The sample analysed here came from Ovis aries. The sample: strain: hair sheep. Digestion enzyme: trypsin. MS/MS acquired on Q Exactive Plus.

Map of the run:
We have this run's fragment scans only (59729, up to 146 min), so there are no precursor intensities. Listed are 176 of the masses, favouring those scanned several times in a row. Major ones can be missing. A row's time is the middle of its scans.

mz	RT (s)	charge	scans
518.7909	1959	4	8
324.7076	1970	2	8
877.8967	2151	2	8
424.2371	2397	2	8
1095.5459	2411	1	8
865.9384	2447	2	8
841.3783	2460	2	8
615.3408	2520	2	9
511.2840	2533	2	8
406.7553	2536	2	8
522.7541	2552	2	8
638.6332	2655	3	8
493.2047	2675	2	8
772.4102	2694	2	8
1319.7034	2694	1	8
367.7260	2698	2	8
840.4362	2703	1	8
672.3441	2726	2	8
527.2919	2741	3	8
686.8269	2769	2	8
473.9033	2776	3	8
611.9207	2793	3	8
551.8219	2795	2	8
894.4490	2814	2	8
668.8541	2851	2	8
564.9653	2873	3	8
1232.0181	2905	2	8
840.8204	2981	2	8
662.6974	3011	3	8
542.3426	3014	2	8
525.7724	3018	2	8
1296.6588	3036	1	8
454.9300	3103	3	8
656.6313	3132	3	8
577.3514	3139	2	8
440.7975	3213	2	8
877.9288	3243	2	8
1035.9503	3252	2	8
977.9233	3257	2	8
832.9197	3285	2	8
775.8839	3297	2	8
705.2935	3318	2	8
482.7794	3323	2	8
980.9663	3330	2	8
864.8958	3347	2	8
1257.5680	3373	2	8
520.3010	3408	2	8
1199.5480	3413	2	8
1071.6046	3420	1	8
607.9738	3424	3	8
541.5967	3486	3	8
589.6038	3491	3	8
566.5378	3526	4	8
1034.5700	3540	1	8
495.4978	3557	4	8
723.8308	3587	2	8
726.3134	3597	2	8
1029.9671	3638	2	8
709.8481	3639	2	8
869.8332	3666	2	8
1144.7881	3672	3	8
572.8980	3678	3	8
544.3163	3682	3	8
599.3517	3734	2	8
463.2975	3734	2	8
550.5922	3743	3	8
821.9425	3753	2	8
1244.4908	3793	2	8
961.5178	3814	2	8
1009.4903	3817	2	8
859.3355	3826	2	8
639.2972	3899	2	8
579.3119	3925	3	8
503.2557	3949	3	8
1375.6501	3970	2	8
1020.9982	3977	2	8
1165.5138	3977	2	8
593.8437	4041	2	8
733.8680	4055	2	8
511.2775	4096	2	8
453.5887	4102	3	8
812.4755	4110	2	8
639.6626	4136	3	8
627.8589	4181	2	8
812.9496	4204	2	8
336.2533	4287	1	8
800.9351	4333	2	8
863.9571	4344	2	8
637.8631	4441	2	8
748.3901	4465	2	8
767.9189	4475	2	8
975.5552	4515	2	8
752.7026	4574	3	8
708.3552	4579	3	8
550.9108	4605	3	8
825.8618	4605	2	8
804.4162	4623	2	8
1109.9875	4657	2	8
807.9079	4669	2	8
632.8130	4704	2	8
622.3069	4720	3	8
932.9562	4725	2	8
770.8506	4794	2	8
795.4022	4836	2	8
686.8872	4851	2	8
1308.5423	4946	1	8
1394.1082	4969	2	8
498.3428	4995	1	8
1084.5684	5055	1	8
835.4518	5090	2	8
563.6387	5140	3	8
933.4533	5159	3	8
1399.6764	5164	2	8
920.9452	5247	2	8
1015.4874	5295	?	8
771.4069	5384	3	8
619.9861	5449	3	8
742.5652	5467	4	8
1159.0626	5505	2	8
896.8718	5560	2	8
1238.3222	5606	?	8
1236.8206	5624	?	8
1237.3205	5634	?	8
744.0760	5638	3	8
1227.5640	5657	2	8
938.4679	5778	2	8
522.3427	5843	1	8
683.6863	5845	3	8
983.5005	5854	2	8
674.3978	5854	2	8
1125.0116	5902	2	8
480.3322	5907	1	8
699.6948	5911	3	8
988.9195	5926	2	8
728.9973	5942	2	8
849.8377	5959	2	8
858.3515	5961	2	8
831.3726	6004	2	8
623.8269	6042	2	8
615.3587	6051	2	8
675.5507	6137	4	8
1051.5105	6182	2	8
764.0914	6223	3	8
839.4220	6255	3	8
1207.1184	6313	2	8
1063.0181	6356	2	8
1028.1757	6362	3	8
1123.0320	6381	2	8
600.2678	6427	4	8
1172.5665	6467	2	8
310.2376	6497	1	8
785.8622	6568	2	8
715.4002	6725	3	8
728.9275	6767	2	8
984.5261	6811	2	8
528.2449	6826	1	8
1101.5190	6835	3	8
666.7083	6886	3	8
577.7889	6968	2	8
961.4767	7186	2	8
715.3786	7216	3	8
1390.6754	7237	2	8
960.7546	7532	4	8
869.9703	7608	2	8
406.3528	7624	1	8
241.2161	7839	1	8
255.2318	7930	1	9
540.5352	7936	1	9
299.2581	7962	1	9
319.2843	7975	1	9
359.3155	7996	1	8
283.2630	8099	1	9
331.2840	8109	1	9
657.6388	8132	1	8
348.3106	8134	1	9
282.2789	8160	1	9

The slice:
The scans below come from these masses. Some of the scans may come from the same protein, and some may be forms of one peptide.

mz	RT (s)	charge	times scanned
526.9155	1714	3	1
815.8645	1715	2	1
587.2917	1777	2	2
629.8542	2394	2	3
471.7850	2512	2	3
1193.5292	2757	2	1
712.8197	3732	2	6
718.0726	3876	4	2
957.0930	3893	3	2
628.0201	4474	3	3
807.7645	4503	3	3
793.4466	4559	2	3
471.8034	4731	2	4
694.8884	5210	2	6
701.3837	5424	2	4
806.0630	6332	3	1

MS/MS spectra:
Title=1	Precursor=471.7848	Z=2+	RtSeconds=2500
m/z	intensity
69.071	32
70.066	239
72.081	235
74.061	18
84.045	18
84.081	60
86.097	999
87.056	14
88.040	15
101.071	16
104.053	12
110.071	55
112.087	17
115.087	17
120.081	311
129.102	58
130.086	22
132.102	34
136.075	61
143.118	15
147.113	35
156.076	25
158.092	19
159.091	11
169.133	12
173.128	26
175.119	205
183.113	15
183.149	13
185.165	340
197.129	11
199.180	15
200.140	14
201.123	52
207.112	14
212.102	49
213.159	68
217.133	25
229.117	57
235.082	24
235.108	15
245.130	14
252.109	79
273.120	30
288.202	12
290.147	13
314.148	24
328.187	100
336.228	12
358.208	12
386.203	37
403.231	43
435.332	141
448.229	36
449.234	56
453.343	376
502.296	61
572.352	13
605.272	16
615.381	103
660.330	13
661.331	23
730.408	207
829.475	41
Candidate: VLDLQQVK - high
Annotated peaks:
immonium V 72.081
immonium Q-NH3 84.045
immonium K-NH3 84.081
immonium L/I 86.097
immonium D 88.040
immonium Q 101.071
y1-H2O 129.102
y1-NH3 130.086
y1 147.113
a2 185.165
int(LD-CO) 201.123
b2 213.159
int(LD) 229.117
b3 328.187
y4 502.296
y5 615.381
y6 730.408

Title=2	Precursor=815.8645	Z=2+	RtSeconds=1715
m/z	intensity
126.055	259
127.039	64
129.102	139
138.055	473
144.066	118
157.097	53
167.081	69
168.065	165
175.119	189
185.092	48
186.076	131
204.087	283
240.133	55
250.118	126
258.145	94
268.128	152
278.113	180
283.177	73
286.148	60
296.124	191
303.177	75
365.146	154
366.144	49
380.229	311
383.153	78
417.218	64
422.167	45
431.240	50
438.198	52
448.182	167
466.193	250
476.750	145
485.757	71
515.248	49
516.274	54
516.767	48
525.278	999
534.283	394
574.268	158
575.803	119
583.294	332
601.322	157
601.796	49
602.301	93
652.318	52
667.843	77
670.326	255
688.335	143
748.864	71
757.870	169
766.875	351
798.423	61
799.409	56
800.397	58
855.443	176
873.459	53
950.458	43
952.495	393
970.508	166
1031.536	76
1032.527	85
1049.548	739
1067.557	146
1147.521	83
Candidate: REAEPPVGGGSGDSC[Carbamidomethyl]R - very low
Annotated peaks:
y1 175.119
b2 286.148
b5 583.294
b10 950.458

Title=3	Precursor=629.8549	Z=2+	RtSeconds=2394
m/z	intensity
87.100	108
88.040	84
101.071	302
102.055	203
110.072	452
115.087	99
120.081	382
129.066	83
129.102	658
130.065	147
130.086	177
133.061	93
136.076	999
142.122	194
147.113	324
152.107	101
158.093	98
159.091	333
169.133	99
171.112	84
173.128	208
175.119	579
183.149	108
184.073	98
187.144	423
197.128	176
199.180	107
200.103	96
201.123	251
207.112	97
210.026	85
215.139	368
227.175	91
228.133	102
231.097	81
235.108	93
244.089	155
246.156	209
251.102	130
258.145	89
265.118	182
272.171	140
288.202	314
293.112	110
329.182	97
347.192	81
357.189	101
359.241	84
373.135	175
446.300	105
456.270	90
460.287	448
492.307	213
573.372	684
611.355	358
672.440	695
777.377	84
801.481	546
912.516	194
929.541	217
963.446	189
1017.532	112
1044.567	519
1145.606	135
Candidate: LTDQEVITIAR - very high
Annotated peaks:
immonium D 88.040
immonium Q 101.071
immonium E 102.055
y1-NH3 158.093
y1 175.119
a2 187.144
b2-H2O 197.128
b2 215.139
y2 246.156
y3 359.241
int(DQE) 373.135
y8-H2O(2+) 456.270
y4 460.287
y5 573.372
y6 672.440
y7 801.481
y8-NH3 912.516
y8 929.541
y9 1044.567
y10 1145.606

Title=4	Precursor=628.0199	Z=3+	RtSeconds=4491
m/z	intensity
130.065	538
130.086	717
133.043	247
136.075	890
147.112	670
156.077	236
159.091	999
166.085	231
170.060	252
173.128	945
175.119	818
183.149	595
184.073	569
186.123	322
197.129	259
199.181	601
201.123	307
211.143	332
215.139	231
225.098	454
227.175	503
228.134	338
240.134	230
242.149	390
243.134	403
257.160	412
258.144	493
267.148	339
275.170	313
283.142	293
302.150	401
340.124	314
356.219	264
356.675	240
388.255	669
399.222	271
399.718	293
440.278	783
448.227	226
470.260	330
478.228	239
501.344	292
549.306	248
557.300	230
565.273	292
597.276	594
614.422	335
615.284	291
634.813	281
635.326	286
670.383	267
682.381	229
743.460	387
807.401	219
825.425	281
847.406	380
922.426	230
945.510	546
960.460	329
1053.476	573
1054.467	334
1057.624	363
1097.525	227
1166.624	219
Candidate: HSDKFPLSNIELILQK - very high
Annotated peaks:
y1-NH3 130.086
y1 147.112
b2 225.098
y2-H2O 257.160
y2-NH3 258.144
y2 275.170
b3 340.124
int(IEL) 356.219
b6(2+) 356.675
y3 388.255
int(NIEL) 470.260
int(SDKF) 478.228
y4 501.344
b5-H2O 597.276
y5 614.422
b5 615.284
b11(2+) 634.813
y6 743.460
b7 825.425
y9 1057.624

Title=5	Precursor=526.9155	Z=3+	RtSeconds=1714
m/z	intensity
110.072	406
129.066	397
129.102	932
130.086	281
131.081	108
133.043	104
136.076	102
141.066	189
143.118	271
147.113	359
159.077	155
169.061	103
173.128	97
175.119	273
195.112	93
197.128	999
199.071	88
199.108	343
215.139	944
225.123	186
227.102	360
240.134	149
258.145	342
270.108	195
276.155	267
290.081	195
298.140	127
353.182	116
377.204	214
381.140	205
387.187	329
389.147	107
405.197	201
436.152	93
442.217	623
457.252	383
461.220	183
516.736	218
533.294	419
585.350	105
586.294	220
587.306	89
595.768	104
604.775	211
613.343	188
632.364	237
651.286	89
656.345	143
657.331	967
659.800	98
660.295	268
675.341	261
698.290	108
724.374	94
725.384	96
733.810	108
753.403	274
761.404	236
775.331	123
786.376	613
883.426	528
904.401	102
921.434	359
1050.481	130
Candidate: EIQGTEC[Carbamidomethyl]EVKEEK - very high
Annotated peaks:
y1-H2O 129.102
y1-NH3 130.086
immonium C(cam) 133.043
y1 147.113
a2 215.139
b2-H2O 225.123
y2-H2O 258.145
y2 276.155
b3-H2O 353.182
y3-H2O 387.187
int(C[Carbamidomethyl]EV) 389.147
y3 405.197
y7(2+) 461.220
y8-H2O(2+) 516.736
y4 533.294
y10-H2O(2+) 595.768
y10(2+) 604.775
y5 632.364
y11-H2O(2+) 659.800
y11-NH3(2+) 660.295
y6 761.404
y7-NH3 904.401
y7 921.434
y8 1050.481

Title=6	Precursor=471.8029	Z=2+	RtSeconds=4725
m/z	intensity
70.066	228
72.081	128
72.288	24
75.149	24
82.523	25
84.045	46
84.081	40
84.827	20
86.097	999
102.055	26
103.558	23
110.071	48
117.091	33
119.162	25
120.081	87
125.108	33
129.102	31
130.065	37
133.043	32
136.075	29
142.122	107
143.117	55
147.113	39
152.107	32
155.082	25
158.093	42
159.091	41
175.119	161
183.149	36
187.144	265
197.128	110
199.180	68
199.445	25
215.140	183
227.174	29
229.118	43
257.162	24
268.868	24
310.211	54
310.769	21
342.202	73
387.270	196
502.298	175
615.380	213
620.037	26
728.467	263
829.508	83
Candidate: LTLLDLVR - very high
Annotated peaks:
immonium V 72.081
immonium L/I 86.097
y1-NH3 158.093
y1 175.119
a2 187.144
b2-H2O 197.128
int(LL-CO) 199.180
b2 215.140
int(LL) 227.174
int(LD) 229.118
y2-NH3 257.162
b3-H2O 310.211
int(LLD) 342.202
y3 387.270
y4 502.298
y5 615.380
y6 728.467
y7 829.508

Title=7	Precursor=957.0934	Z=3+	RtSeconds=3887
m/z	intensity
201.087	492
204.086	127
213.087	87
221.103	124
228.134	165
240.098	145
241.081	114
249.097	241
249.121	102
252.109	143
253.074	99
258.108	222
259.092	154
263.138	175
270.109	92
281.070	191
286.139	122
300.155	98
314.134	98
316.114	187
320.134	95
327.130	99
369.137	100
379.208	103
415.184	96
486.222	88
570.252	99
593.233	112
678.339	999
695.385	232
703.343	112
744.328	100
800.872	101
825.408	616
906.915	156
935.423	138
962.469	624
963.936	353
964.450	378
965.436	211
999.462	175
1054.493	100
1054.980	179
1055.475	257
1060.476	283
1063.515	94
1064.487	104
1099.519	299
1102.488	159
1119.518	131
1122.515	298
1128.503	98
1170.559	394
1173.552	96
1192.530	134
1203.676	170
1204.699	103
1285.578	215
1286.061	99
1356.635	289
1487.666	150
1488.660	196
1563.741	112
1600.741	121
Candidate: AEVGEEEQAGGPDLMADAHHFPMAGFR - very high
Annotated peaks:
b2 201.087
int(PD) 213.087
int(EQ-H2O) 240.098
int(EE-H2O) 241.081
int(EQ) 258.108
int(EE) 259.092
int(GPD) 270.109
int(EVG) 286.139
b3 300.155
int(GEE) 316.114
int(GGPD) 327.130
y3 379.208
int(EVGE) 415.184
b5 486.222
y6 678.339
y13(2+) 744.328
y14(2+) 800.872
y7 825.408
y16(2+) 906.915
y17(2+) 935.423
y8 962.469
y18(2+) 963.936
y19(2+) 999.462
y20-H2O(2+) 1054.493
y20-NH3(2+) 1054.980
y20-NH3(2+) 13C 1055.475
y9 1099.519
y10 1170.559
y22(2+) 1192.530
y11 1285.578
y12 1356.635
y13 1487.666
y13 13C 1488.660
y14 1600.741

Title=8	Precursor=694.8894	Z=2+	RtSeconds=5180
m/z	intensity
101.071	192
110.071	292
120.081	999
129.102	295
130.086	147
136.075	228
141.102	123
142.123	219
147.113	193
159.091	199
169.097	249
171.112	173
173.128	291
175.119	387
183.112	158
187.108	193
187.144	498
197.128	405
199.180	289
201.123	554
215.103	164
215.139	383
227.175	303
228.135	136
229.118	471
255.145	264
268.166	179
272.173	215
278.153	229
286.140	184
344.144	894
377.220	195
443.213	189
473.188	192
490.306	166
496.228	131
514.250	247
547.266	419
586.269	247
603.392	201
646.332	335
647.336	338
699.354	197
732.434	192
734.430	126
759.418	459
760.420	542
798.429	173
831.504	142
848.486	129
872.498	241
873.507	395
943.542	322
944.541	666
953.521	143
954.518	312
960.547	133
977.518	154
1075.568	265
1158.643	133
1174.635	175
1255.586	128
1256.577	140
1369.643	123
Candidate: ITVDEVELLVMK - very high
Annotated peaks:
y1-H2O 129.102
y1-NH3 130.086
y1 147.113
a2 187.144
b2-H2O 197.128
b2 215.139
y2 278.153
y3 377.220
y4 490.306
y5 603.392
y6 732.434
y7 831.504
y8 960.547
y9 1075.568
y10 1174.635

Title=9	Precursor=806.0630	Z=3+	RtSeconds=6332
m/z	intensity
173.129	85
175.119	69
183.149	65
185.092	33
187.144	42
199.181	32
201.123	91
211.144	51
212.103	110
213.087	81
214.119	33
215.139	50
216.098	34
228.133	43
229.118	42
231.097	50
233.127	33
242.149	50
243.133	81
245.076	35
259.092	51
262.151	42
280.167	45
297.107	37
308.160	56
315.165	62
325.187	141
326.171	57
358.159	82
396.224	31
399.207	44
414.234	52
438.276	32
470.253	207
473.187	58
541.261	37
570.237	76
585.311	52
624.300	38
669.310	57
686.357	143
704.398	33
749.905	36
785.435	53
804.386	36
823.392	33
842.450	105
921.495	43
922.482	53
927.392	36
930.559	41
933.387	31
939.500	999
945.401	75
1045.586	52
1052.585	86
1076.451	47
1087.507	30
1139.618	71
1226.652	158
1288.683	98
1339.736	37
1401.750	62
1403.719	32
Candidate: ETIEDVEEMLSSLPGVTSVHSR isolated at M+1 - very high
Annotated peaks:
int(LS-CO) 173.129
y1 175.119
int(LP-CO) 183.149
int(TI-CO) 187.144
int(LS) 201.123
int(LP) 211.144
b2-H2O 213.087
int(TI) 215.139
int(VE) 229.118
b2 231.097
int(IE) 243.133
int(ED) 245.076
int(EE) 259.092
y2 262.151
b3-H2O 326.171
int(IED) 358.159
y3 399.207
y9(2+) 470.253
int(EDVE) 473.187
b5-H2O 570.237
y5 585.311
b6-H2O 669.310
y6 686.357
y7 785.435
y8 842.450
y9-H2O 921.495
y9-NH3 922.482
b8-H2O 927.392
y9 939.500
b8 945.401
y10 1052.585
b9 1076.451
y11 1139.618
y12 1226.652
y13 1339.736

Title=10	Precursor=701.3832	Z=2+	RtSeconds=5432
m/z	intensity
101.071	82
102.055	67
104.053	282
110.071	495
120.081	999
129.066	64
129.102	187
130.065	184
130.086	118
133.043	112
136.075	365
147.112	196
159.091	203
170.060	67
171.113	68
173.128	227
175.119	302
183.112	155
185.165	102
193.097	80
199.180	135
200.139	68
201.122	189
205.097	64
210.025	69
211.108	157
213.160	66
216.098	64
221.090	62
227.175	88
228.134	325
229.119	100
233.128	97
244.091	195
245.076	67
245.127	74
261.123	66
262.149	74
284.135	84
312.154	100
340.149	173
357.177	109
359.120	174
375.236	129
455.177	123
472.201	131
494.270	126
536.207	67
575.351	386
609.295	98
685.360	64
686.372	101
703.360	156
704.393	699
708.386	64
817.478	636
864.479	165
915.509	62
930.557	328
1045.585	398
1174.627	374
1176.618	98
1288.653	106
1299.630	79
Candidate: LNEDLLESLLSR - very high
Annotated peaks:
immonium E 102.055
int(SL-CO) 173.128
y1 175.119
int(SL-H2O) 183.112
int(LL-CO) 199.180
a2 200.139
int(SL) 201.122
b2-NH3 211.108
int(NE-CO) 216.098
int(LL) 227.175
b2 228.134
int(DL) 229.119
int(NE) 244.091
int(ED) 245.076
y2-NH3 245.127
y2 262.149
b3-NH3 340.149
b3 357.177
int(NED) 359.120
y3 375.236
b4-NH3 455.177
b4 472.201
y5 575.351
y6-H2O 686.372
y6 704.393
y7 817.478
y8 930.557
y9 1045.585
y10 1174.627
y11 1288.653

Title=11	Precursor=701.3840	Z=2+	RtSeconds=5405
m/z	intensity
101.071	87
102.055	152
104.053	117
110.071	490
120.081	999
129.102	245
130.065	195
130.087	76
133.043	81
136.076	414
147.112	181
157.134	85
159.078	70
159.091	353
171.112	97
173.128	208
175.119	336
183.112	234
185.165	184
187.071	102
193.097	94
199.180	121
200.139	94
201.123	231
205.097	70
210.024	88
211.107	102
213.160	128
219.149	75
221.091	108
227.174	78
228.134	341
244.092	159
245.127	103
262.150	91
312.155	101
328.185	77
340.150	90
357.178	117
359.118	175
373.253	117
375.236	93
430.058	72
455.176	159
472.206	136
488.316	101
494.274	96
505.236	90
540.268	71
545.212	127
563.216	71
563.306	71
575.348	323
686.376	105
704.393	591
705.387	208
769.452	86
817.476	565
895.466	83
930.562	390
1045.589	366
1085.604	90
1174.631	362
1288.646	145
Same precursor as scan 10 and at about the same time. Shared peaks include scan 10's y2, y3, y5, y6, y7, y8, y9 and y10.
Candidate: LNEDLLESLLSR - very high
Annotated peaks:
immonium E 102.055
y1 175.119
a2 200.139
b2-NH3 211.107
b2 228.134
y2-NH3 245.127
y2 262.150
b3-NH3 340.150
b3 357.178
int(NED) 359.118
y3 375.236
b4-NH3 455.176
b4 472.206
y4 488.316
y5 575.348
y6-H2O 686.376
y6 704.393
y7 817.476
y8 930.562
y9 1045.589
y10 1174.631

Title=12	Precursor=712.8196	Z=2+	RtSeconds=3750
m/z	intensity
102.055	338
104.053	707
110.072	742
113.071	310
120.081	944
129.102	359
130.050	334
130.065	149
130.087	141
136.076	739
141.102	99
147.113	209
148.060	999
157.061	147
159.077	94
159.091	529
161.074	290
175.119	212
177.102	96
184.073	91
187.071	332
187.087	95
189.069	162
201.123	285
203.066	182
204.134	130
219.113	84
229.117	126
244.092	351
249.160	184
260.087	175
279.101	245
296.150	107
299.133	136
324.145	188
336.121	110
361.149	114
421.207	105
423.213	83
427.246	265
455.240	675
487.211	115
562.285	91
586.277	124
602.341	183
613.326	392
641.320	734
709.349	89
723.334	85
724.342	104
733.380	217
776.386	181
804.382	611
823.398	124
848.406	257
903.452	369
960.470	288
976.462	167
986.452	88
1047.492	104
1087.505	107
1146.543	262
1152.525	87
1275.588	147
Candidate: no reliable match

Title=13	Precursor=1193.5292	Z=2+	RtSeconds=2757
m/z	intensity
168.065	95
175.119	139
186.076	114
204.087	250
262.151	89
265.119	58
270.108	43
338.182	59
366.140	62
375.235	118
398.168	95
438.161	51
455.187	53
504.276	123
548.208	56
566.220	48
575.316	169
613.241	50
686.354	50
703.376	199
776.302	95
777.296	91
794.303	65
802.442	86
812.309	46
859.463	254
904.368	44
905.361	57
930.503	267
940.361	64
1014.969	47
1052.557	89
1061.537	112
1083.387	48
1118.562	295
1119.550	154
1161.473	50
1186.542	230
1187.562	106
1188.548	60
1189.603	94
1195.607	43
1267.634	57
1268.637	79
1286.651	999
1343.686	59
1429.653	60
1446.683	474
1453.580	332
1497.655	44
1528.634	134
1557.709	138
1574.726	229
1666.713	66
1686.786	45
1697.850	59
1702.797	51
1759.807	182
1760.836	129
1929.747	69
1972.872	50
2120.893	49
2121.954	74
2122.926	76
Candidate: GGDQGPDGQQC[Carbamidomethyl]PAGMAGVQAELSR - very high
Annotated peaks:
y1 175.119
y2 262.151
int(GPD) 270.108
y3 375.235
int(DQGP) 398.168
y4 504.276
y5 575.316
y6-NH3 686.354
y6 703.376
b9-H2O 794.303
y7 802.442
b9 812.309
y8 859.463
y9 930.503
b10 940.361
y20(2+) 1014.969
y10 1061.537
b11-NH3 1083.387
y11 1118.562
y12 1189.603
y13-H2O 1268.637
y13 1286.651
y14-NH3 1429.653
y14 1446.683
y15-NH3 1557.709
y15 1574.726
y16 1702.797
y17 1759.807

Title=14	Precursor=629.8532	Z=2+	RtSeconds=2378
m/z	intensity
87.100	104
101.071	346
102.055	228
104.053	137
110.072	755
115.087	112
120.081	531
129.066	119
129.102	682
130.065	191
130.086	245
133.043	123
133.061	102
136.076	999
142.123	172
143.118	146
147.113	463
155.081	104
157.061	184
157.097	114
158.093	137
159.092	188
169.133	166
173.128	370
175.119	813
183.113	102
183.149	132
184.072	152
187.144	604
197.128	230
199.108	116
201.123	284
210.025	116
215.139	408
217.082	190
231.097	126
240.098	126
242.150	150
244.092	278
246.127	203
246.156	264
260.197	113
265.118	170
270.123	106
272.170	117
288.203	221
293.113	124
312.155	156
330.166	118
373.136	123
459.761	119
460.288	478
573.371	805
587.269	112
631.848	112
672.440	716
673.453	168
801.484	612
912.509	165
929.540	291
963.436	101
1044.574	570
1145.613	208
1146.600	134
Same precursor as scan 3 and at about the same time. Recurring here: scan 3's y2, y4, y5, y6, y7, y8, y9 and y10.
Candidate: LTDQEVITIAR - very high
Annotated peaks:
immonium Q 101.071
immonium E 102.055
y1-NH3 158.093
y1 175.119
a2 187.144
b2-H2O 197.128
b2 215.139
y2 246.156
b3-H2O 312.155
b3 330.166
int(DQE) 373.136
y4 460.288
y5 573.371
b5 587.269
y6 672.440
y7 801.484
y8-NH3 912.509
y8 929.540
y9 1044.574
y10 1145.613

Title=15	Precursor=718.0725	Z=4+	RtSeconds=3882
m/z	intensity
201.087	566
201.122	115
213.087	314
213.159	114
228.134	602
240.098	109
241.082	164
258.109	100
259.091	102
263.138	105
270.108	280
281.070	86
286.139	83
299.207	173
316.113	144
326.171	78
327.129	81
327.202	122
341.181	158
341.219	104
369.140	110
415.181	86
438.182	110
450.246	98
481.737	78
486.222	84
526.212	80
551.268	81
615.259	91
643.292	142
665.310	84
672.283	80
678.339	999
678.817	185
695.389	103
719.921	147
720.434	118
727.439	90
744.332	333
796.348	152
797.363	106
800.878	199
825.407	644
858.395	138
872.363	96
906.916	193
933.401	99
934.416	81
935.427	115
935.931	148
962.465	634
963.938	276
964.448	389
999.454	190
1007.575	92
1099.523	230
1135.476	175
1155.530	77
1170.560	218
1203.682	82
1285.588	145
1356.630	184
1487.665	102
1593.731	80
The same neutral mass as scan 7, in a different charge state and at about the same time. Shared peaks include that scan's y12, y13, y13(2+), y14(2+), y16(2+), y17(2+), y18(2+) and y19(2+).
Candidate: AEVGEEEQAGGPDLMADAHHFPMAGFR - very high
Annotated peaks:
b2 201.087
int(PD) 213.087
int(EQ-H2O) 240.098
int(EE-H2O) 241.082
int(EQ) 258.109
int(EE) 259.091
int(GPD) 270.108
int(EVG) 286.139
int(GEE) 316.113
int(PDL) 326.171
int(GGPD) 327.129
int(EVGE) 415.181
y4 450.246
y8(2+) 481.737
b5 486.222
b6 615.259
y11(2+) 643.292
y6 678.339
y12(2+) 678.817
y13(2+) 744.332
y14(2+) 800.878
y7 825.407
y15(2+) 858.395
b8 872.363
y16(2+) 906.916
y17(2+) 935.427
y17(2+) 13C 935.931
y8 962.465
y18(2+) 963.938
y18(2+) 13C 964.448
y19(2+) 999.454
y9 1099.523
y10 1170.560
y11 1285.588
y12 1356.630
y13 1487.665

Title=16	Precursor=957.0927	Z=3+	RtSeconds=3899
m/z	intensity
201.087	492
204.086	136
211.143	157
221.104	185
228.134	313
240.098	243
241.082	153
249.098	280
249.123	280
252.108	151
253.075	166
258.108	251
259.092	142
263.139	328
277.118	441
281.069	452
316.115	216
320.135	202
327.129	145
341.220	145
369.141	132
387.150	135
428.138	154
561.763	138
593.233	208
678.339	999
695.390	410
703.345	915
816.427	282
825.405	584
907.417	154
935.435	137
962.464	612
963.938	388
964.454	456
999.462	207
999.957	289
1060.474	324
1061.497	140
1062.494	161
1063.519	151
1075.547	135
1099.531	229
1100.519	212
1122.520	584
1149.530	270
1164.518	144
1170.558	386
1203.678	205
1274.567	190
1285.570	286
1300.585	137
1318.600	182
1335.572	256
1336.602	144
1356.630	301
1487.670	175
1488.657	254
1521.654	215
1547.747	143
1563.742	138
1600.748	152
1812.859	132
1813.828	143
Same precursor as scan 7 and at about the same time. Shared peaks include that scan's y10, y11, y12, y13, y14, y17(2+), y18(2+) and y19(2+).
Candidate: AEVGEEEQAGGPDLMADAHHFPMAGFR - very high
Annotated peaks:
b2 201.087
int(ADA) 258.108
int(GEE) 316.115
int(GGPD) 327.129
int(EEQ-H2O) 369.141
int(EEQ) 387.150
y6 678.339
y7 825.405
y17(2+) 935.435
y8 962.464
y18(2+) 963.938
y19(2+) 999.462
y19(2+) 13C 999.957
y9 1099.531
y10 1170.558
b25(2+) 1274.567
y11 1285.570
y12 1356.630
y13 1487.670
y14 1600.748
y16 1812.859
Probable second peptide in the scan: FEIGEGESMDLPC[Carbamidomethyl]GLEK [z=2] - b2 277.118, y6 703.345, y7 816.427, y9 1062.494, y10 1149.530, y14 1521.654

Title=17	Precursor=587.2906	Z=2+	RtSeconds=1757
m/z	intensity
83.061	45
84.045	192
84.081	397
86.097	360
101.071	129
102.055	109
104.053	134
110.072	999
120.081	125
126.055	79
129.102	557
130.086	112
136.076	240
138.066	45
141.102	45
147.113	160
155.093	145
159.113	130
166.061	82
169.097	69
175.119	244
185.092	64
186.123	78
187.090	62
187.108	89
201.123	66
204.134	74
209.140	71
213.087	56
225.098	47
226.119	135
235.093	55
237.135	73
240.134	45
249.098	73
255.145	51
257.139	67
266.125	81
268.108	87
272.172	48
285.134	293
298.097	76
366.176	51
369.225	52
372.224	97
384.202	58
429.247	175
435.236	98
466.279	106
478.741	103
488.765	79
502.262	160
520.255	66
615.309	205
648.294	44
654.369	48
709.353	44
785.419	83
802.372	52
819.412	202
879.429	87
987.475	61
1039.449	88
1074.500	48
Candidate: VSSDGLGEGPAGK - very high
Annotated peaks:
immonium E-H2O 84.045
immonium K-NH3 84.081
immonium L/I 86.097
immonium E 102.055
y1-H2O 129.102
y1-NH3 130.086
y1 147.113
a2 159.113
b2-H2O 169.097
y2-H2O 186.123
b2 187.108
y2 204.134
int(GPA) 226.119
y4 372.224
y9-H2O(2+) 384.202
y5 429.247
y7 615.309
y9 785.419
y11 987.475
y12 1074.500

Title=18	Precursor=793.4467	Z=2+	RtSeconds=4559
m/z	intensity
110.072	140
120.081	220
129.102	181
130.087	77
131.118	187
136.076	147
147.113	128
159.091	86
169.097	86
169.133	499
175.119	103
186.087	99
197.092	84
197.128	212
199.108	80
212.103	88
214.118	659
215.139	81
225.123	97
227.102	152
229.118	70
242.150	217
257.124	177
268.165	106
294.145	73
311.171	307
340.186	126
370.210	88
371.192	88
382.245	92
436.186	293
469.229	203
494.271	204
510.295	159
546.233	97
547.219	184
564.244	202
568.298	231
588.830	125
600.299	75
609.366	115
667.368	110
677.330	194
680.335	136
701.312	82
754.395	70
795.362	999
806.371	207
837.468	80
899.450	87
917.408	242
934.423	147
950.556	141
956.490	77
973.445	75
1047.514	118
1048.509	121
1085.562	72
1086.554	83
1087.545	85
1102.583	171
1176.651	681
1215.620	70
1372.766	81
Candidate: VNPVPELEVVSYIK - very high
Annotated peaks:
y1-H2O 129.102
y1-NH3 130.087
immonium Y 136.076
y1 147.113
b2-NH3 197.092
b2 214.118
b3-NH3 294.145
b3 311.171
int(PEL) 340.186
int(PELE) 469.229
y4 510.295
int(PELEV) 568.298
y10(2+) 588.830
y5 609.366
int(PELEVV) 667.368
y7 837.468
y8 950.556
y10 1176.651
y12 1372.766

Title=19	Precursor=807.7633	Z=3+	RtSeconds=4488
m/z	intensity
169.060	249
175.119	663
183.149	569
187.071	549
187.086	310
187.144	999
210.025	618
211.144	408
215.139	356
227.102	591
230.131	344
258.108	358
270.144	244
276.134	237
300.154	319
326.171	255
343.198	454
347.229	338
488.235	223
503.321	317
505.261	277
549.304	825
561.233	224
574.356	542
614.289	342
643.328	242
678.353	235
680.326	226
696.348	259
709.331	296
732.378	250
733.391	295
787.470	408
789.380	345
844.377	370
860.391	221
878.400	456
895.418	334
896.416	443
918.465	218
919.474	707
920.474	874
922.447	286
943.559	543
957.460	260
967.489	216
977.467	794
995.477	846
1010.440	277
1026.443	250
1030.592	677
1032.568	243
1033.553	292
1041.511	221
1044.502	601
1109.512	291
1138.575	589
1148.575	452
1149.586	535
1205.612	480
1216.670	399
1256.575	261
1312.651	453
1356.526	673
Candidate: no peptide assigned

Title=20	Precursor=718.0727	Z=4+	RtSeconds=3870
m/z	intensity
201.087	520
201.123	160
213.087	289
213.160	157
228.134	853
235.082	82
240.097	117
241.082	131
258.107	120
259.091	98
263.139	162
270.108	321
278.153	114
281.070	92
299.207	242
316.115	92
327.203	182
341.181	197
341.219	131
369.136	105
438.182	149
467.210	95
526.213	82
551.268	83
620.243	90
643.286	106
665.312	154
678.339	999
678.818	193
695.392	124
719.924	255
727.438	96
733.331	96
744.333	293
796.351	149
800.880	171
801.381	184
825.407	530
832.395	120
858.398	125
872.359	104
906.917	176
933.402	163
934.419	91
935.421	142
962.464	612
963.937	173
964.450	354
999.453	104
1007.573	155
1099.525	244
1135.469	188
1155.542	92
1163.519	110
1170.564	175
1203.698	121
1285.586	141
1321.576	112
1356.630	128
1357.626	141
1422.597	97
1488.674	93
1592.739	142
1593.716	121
Same precursor as scan 15 and at about the same time. The peaks in common include scan 15's y12(2+), y13(2+), y14(2+), y15(2+), y16(2+), y17(2+), y18(2+) and y19(2+).
Candidate: AEVGEEEQAGGPDLMADAHHFPMAGFR - very high
Annotated peaks:
b2 201.087
int(PD) 213.087
int(EQ-H2O) 240.097
int(EE-H2O) 241.082
int(EQ) 258.107
int(EE) 259.091
int(GPD) 270.108
int(GEE) 316.115
y11(2+) 643.286
y6 678.339
y12(2+) 678.818
y13(2+) 744.333
y14(2+) 800.880
y14(2+) 13C 801.381
y7 825.407
y15(2+) 858.398
b8 872.359
y16(2+) 906.917
y26(3+) 933.402
y17(2+) 935.421
y8 962.464
y18(2+) 963.937
y19(2+) 999.453
y9 1099.525
y10 1170.564
y11 1285.586
y12 1356.630
y12 13C 1357.626

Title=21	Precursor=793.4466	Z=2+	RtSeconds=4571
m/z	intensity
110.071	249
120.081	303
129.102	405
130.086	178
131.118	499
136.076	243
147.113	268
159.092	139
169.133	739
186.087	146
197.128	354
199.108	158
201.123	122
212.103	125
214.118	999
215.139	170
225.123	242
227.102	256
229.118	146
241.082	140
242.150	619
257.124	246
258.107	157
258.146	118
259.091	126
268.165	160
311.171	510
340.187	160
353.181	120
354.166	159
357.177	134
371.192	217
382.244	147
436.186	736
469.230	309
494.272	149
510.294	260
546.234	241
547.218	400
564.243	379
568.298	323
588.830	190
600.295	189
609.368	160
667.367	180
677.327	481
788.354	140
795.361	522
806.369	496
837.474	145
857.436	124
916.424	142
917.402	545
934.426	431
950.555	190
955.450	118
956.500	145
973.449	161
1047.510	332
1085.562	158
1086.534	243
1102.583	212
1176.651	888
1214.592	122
Same precursor as scan 18 and at about the same time. Recurring here: that scan's b2, b3, y1, y4, y7, y8, y10 and y10(2+).
Candidate: VNPVPELEVVSYIK - very high
Annotated peaks:
y1-H2O 129.102
y1-NH3 130.086
immonium Y 136.076
y1 147.113
b2 214.118
b3 311.171
int(PEL) 340.187
int(PELE) 469.230
y4 510.294
int(PELEV) 568.298
y10(2+) 588.830
int(PELEVV) 667.367
y7 837.474
y8 950.555
y10 1176.651

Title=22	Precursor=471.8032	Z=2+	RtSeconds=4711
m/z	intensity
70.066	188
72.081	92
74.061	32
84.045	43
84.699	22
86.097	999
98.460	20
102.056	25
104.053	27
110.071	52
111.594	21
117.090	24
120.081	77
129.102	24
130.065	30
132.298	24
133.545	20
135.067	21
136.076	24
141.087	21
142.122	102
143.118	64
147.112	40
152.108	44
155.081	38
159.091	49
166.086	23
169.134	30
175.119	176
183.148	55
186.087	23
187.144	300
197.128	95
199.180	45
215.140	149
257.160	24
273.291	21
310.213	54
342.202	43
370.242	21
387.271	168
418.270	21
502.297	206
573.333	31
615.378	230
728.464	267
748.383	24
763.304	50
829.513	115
Same precursor as scan 6 and at about the same time. Shared peaks include that scan's b2, y1, y3, y4, y5, y6 and y7.
Candidate: LTLLDLVR - very high
Annotated peaks:
immonium V 72.081
immonium T 74.061
immonium L/I 86.097
y1 175.119
a2 187.144
b2-H2O 197.128
b2 215.140
y2-NH3 257.160
b3-H2O 310.213
int(LLD) 342.202
y3-NH3 370.242
y3 387.271
y4 502.297
y5 615.378
y6 728.464
y7 829.513

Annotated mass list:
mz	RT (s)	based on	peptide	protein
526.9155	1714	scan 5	EIQGTEC[Carbamidomethyl]EVKEEK	CT47C1
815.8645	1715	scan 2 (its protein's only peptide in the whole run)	REAEPPVGGGSGDSC[Carbamidomethyl]R (only a guess)	GDF1, if the peptide is right (rests on one peptide)
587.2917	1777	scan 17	VSSDGLGEGPAGK	CT47C1
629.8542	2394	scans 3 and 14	LTDQEVITIAR	EF-hand domain-containing family member C2 (A0A835ZIR9)
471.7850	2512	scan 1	VLDLQQVK	PSMD13
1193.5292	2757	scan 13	GGDQGPDGQQC[Carbamidomethyl]PAGMAGVQAELSR	CT47C1
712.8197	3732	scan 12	no label	-
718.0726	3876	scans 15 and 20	AEVGEEEQAGGPDLMADAHHFPMAGFR	CT47C1
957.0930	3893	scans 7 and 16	AEVGEEEQAGGPDLMADAHHFPMAGFR	CT47C1
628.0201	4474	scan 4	HSDKFPLSNIELILQK	EF-hand domain-containing family member C2 (A0A835ZIR9)
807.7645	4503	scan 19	no label	-
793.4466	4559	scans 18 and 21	VNPVPELEVVSYIK	EF-hand domain-containing family member C2 (A0A835ZIR9)
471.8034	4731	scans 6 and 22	LTLLDLVR	CT47C1
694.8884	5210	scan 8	ITVDEVELLVMK	PSMD13
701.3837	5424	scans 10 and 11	LNEDLLESLLSR	EF-hand domain-containing family member C2 (A0A835ZIR9)
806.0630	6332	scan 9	ETIEDVEEMLSSLPGVTSVHSR isolated at M+1	PSMD13

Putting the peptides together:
- Scans 1, 8 and 9: 3 peptides of Proteasome 26S subunit, non-ATPase 13 (PSMD13, A0AC11E2T4). These scans cover residues 133-154, 302-313 and 340-347 of its 377 residues.
- Scans 3, 4, 10, 11, 14, 18 and 21: 4 peptides of EF-hand domain-containing family member C2 (JEQ12_019892, A0A835ZIR9). These scans cover residues 536-551, 594-604, 669-680 and 701-714 of its 757 residues.
- Scans 5, 6, 7, 13, 15, 16, 17, 20 and 22: 5 peptides of Uncharacterized protein (CT47C1, A0AC11C505). These scans cover residues 6-29, 71-105, 152-164 and 218-230 of its 256 residues.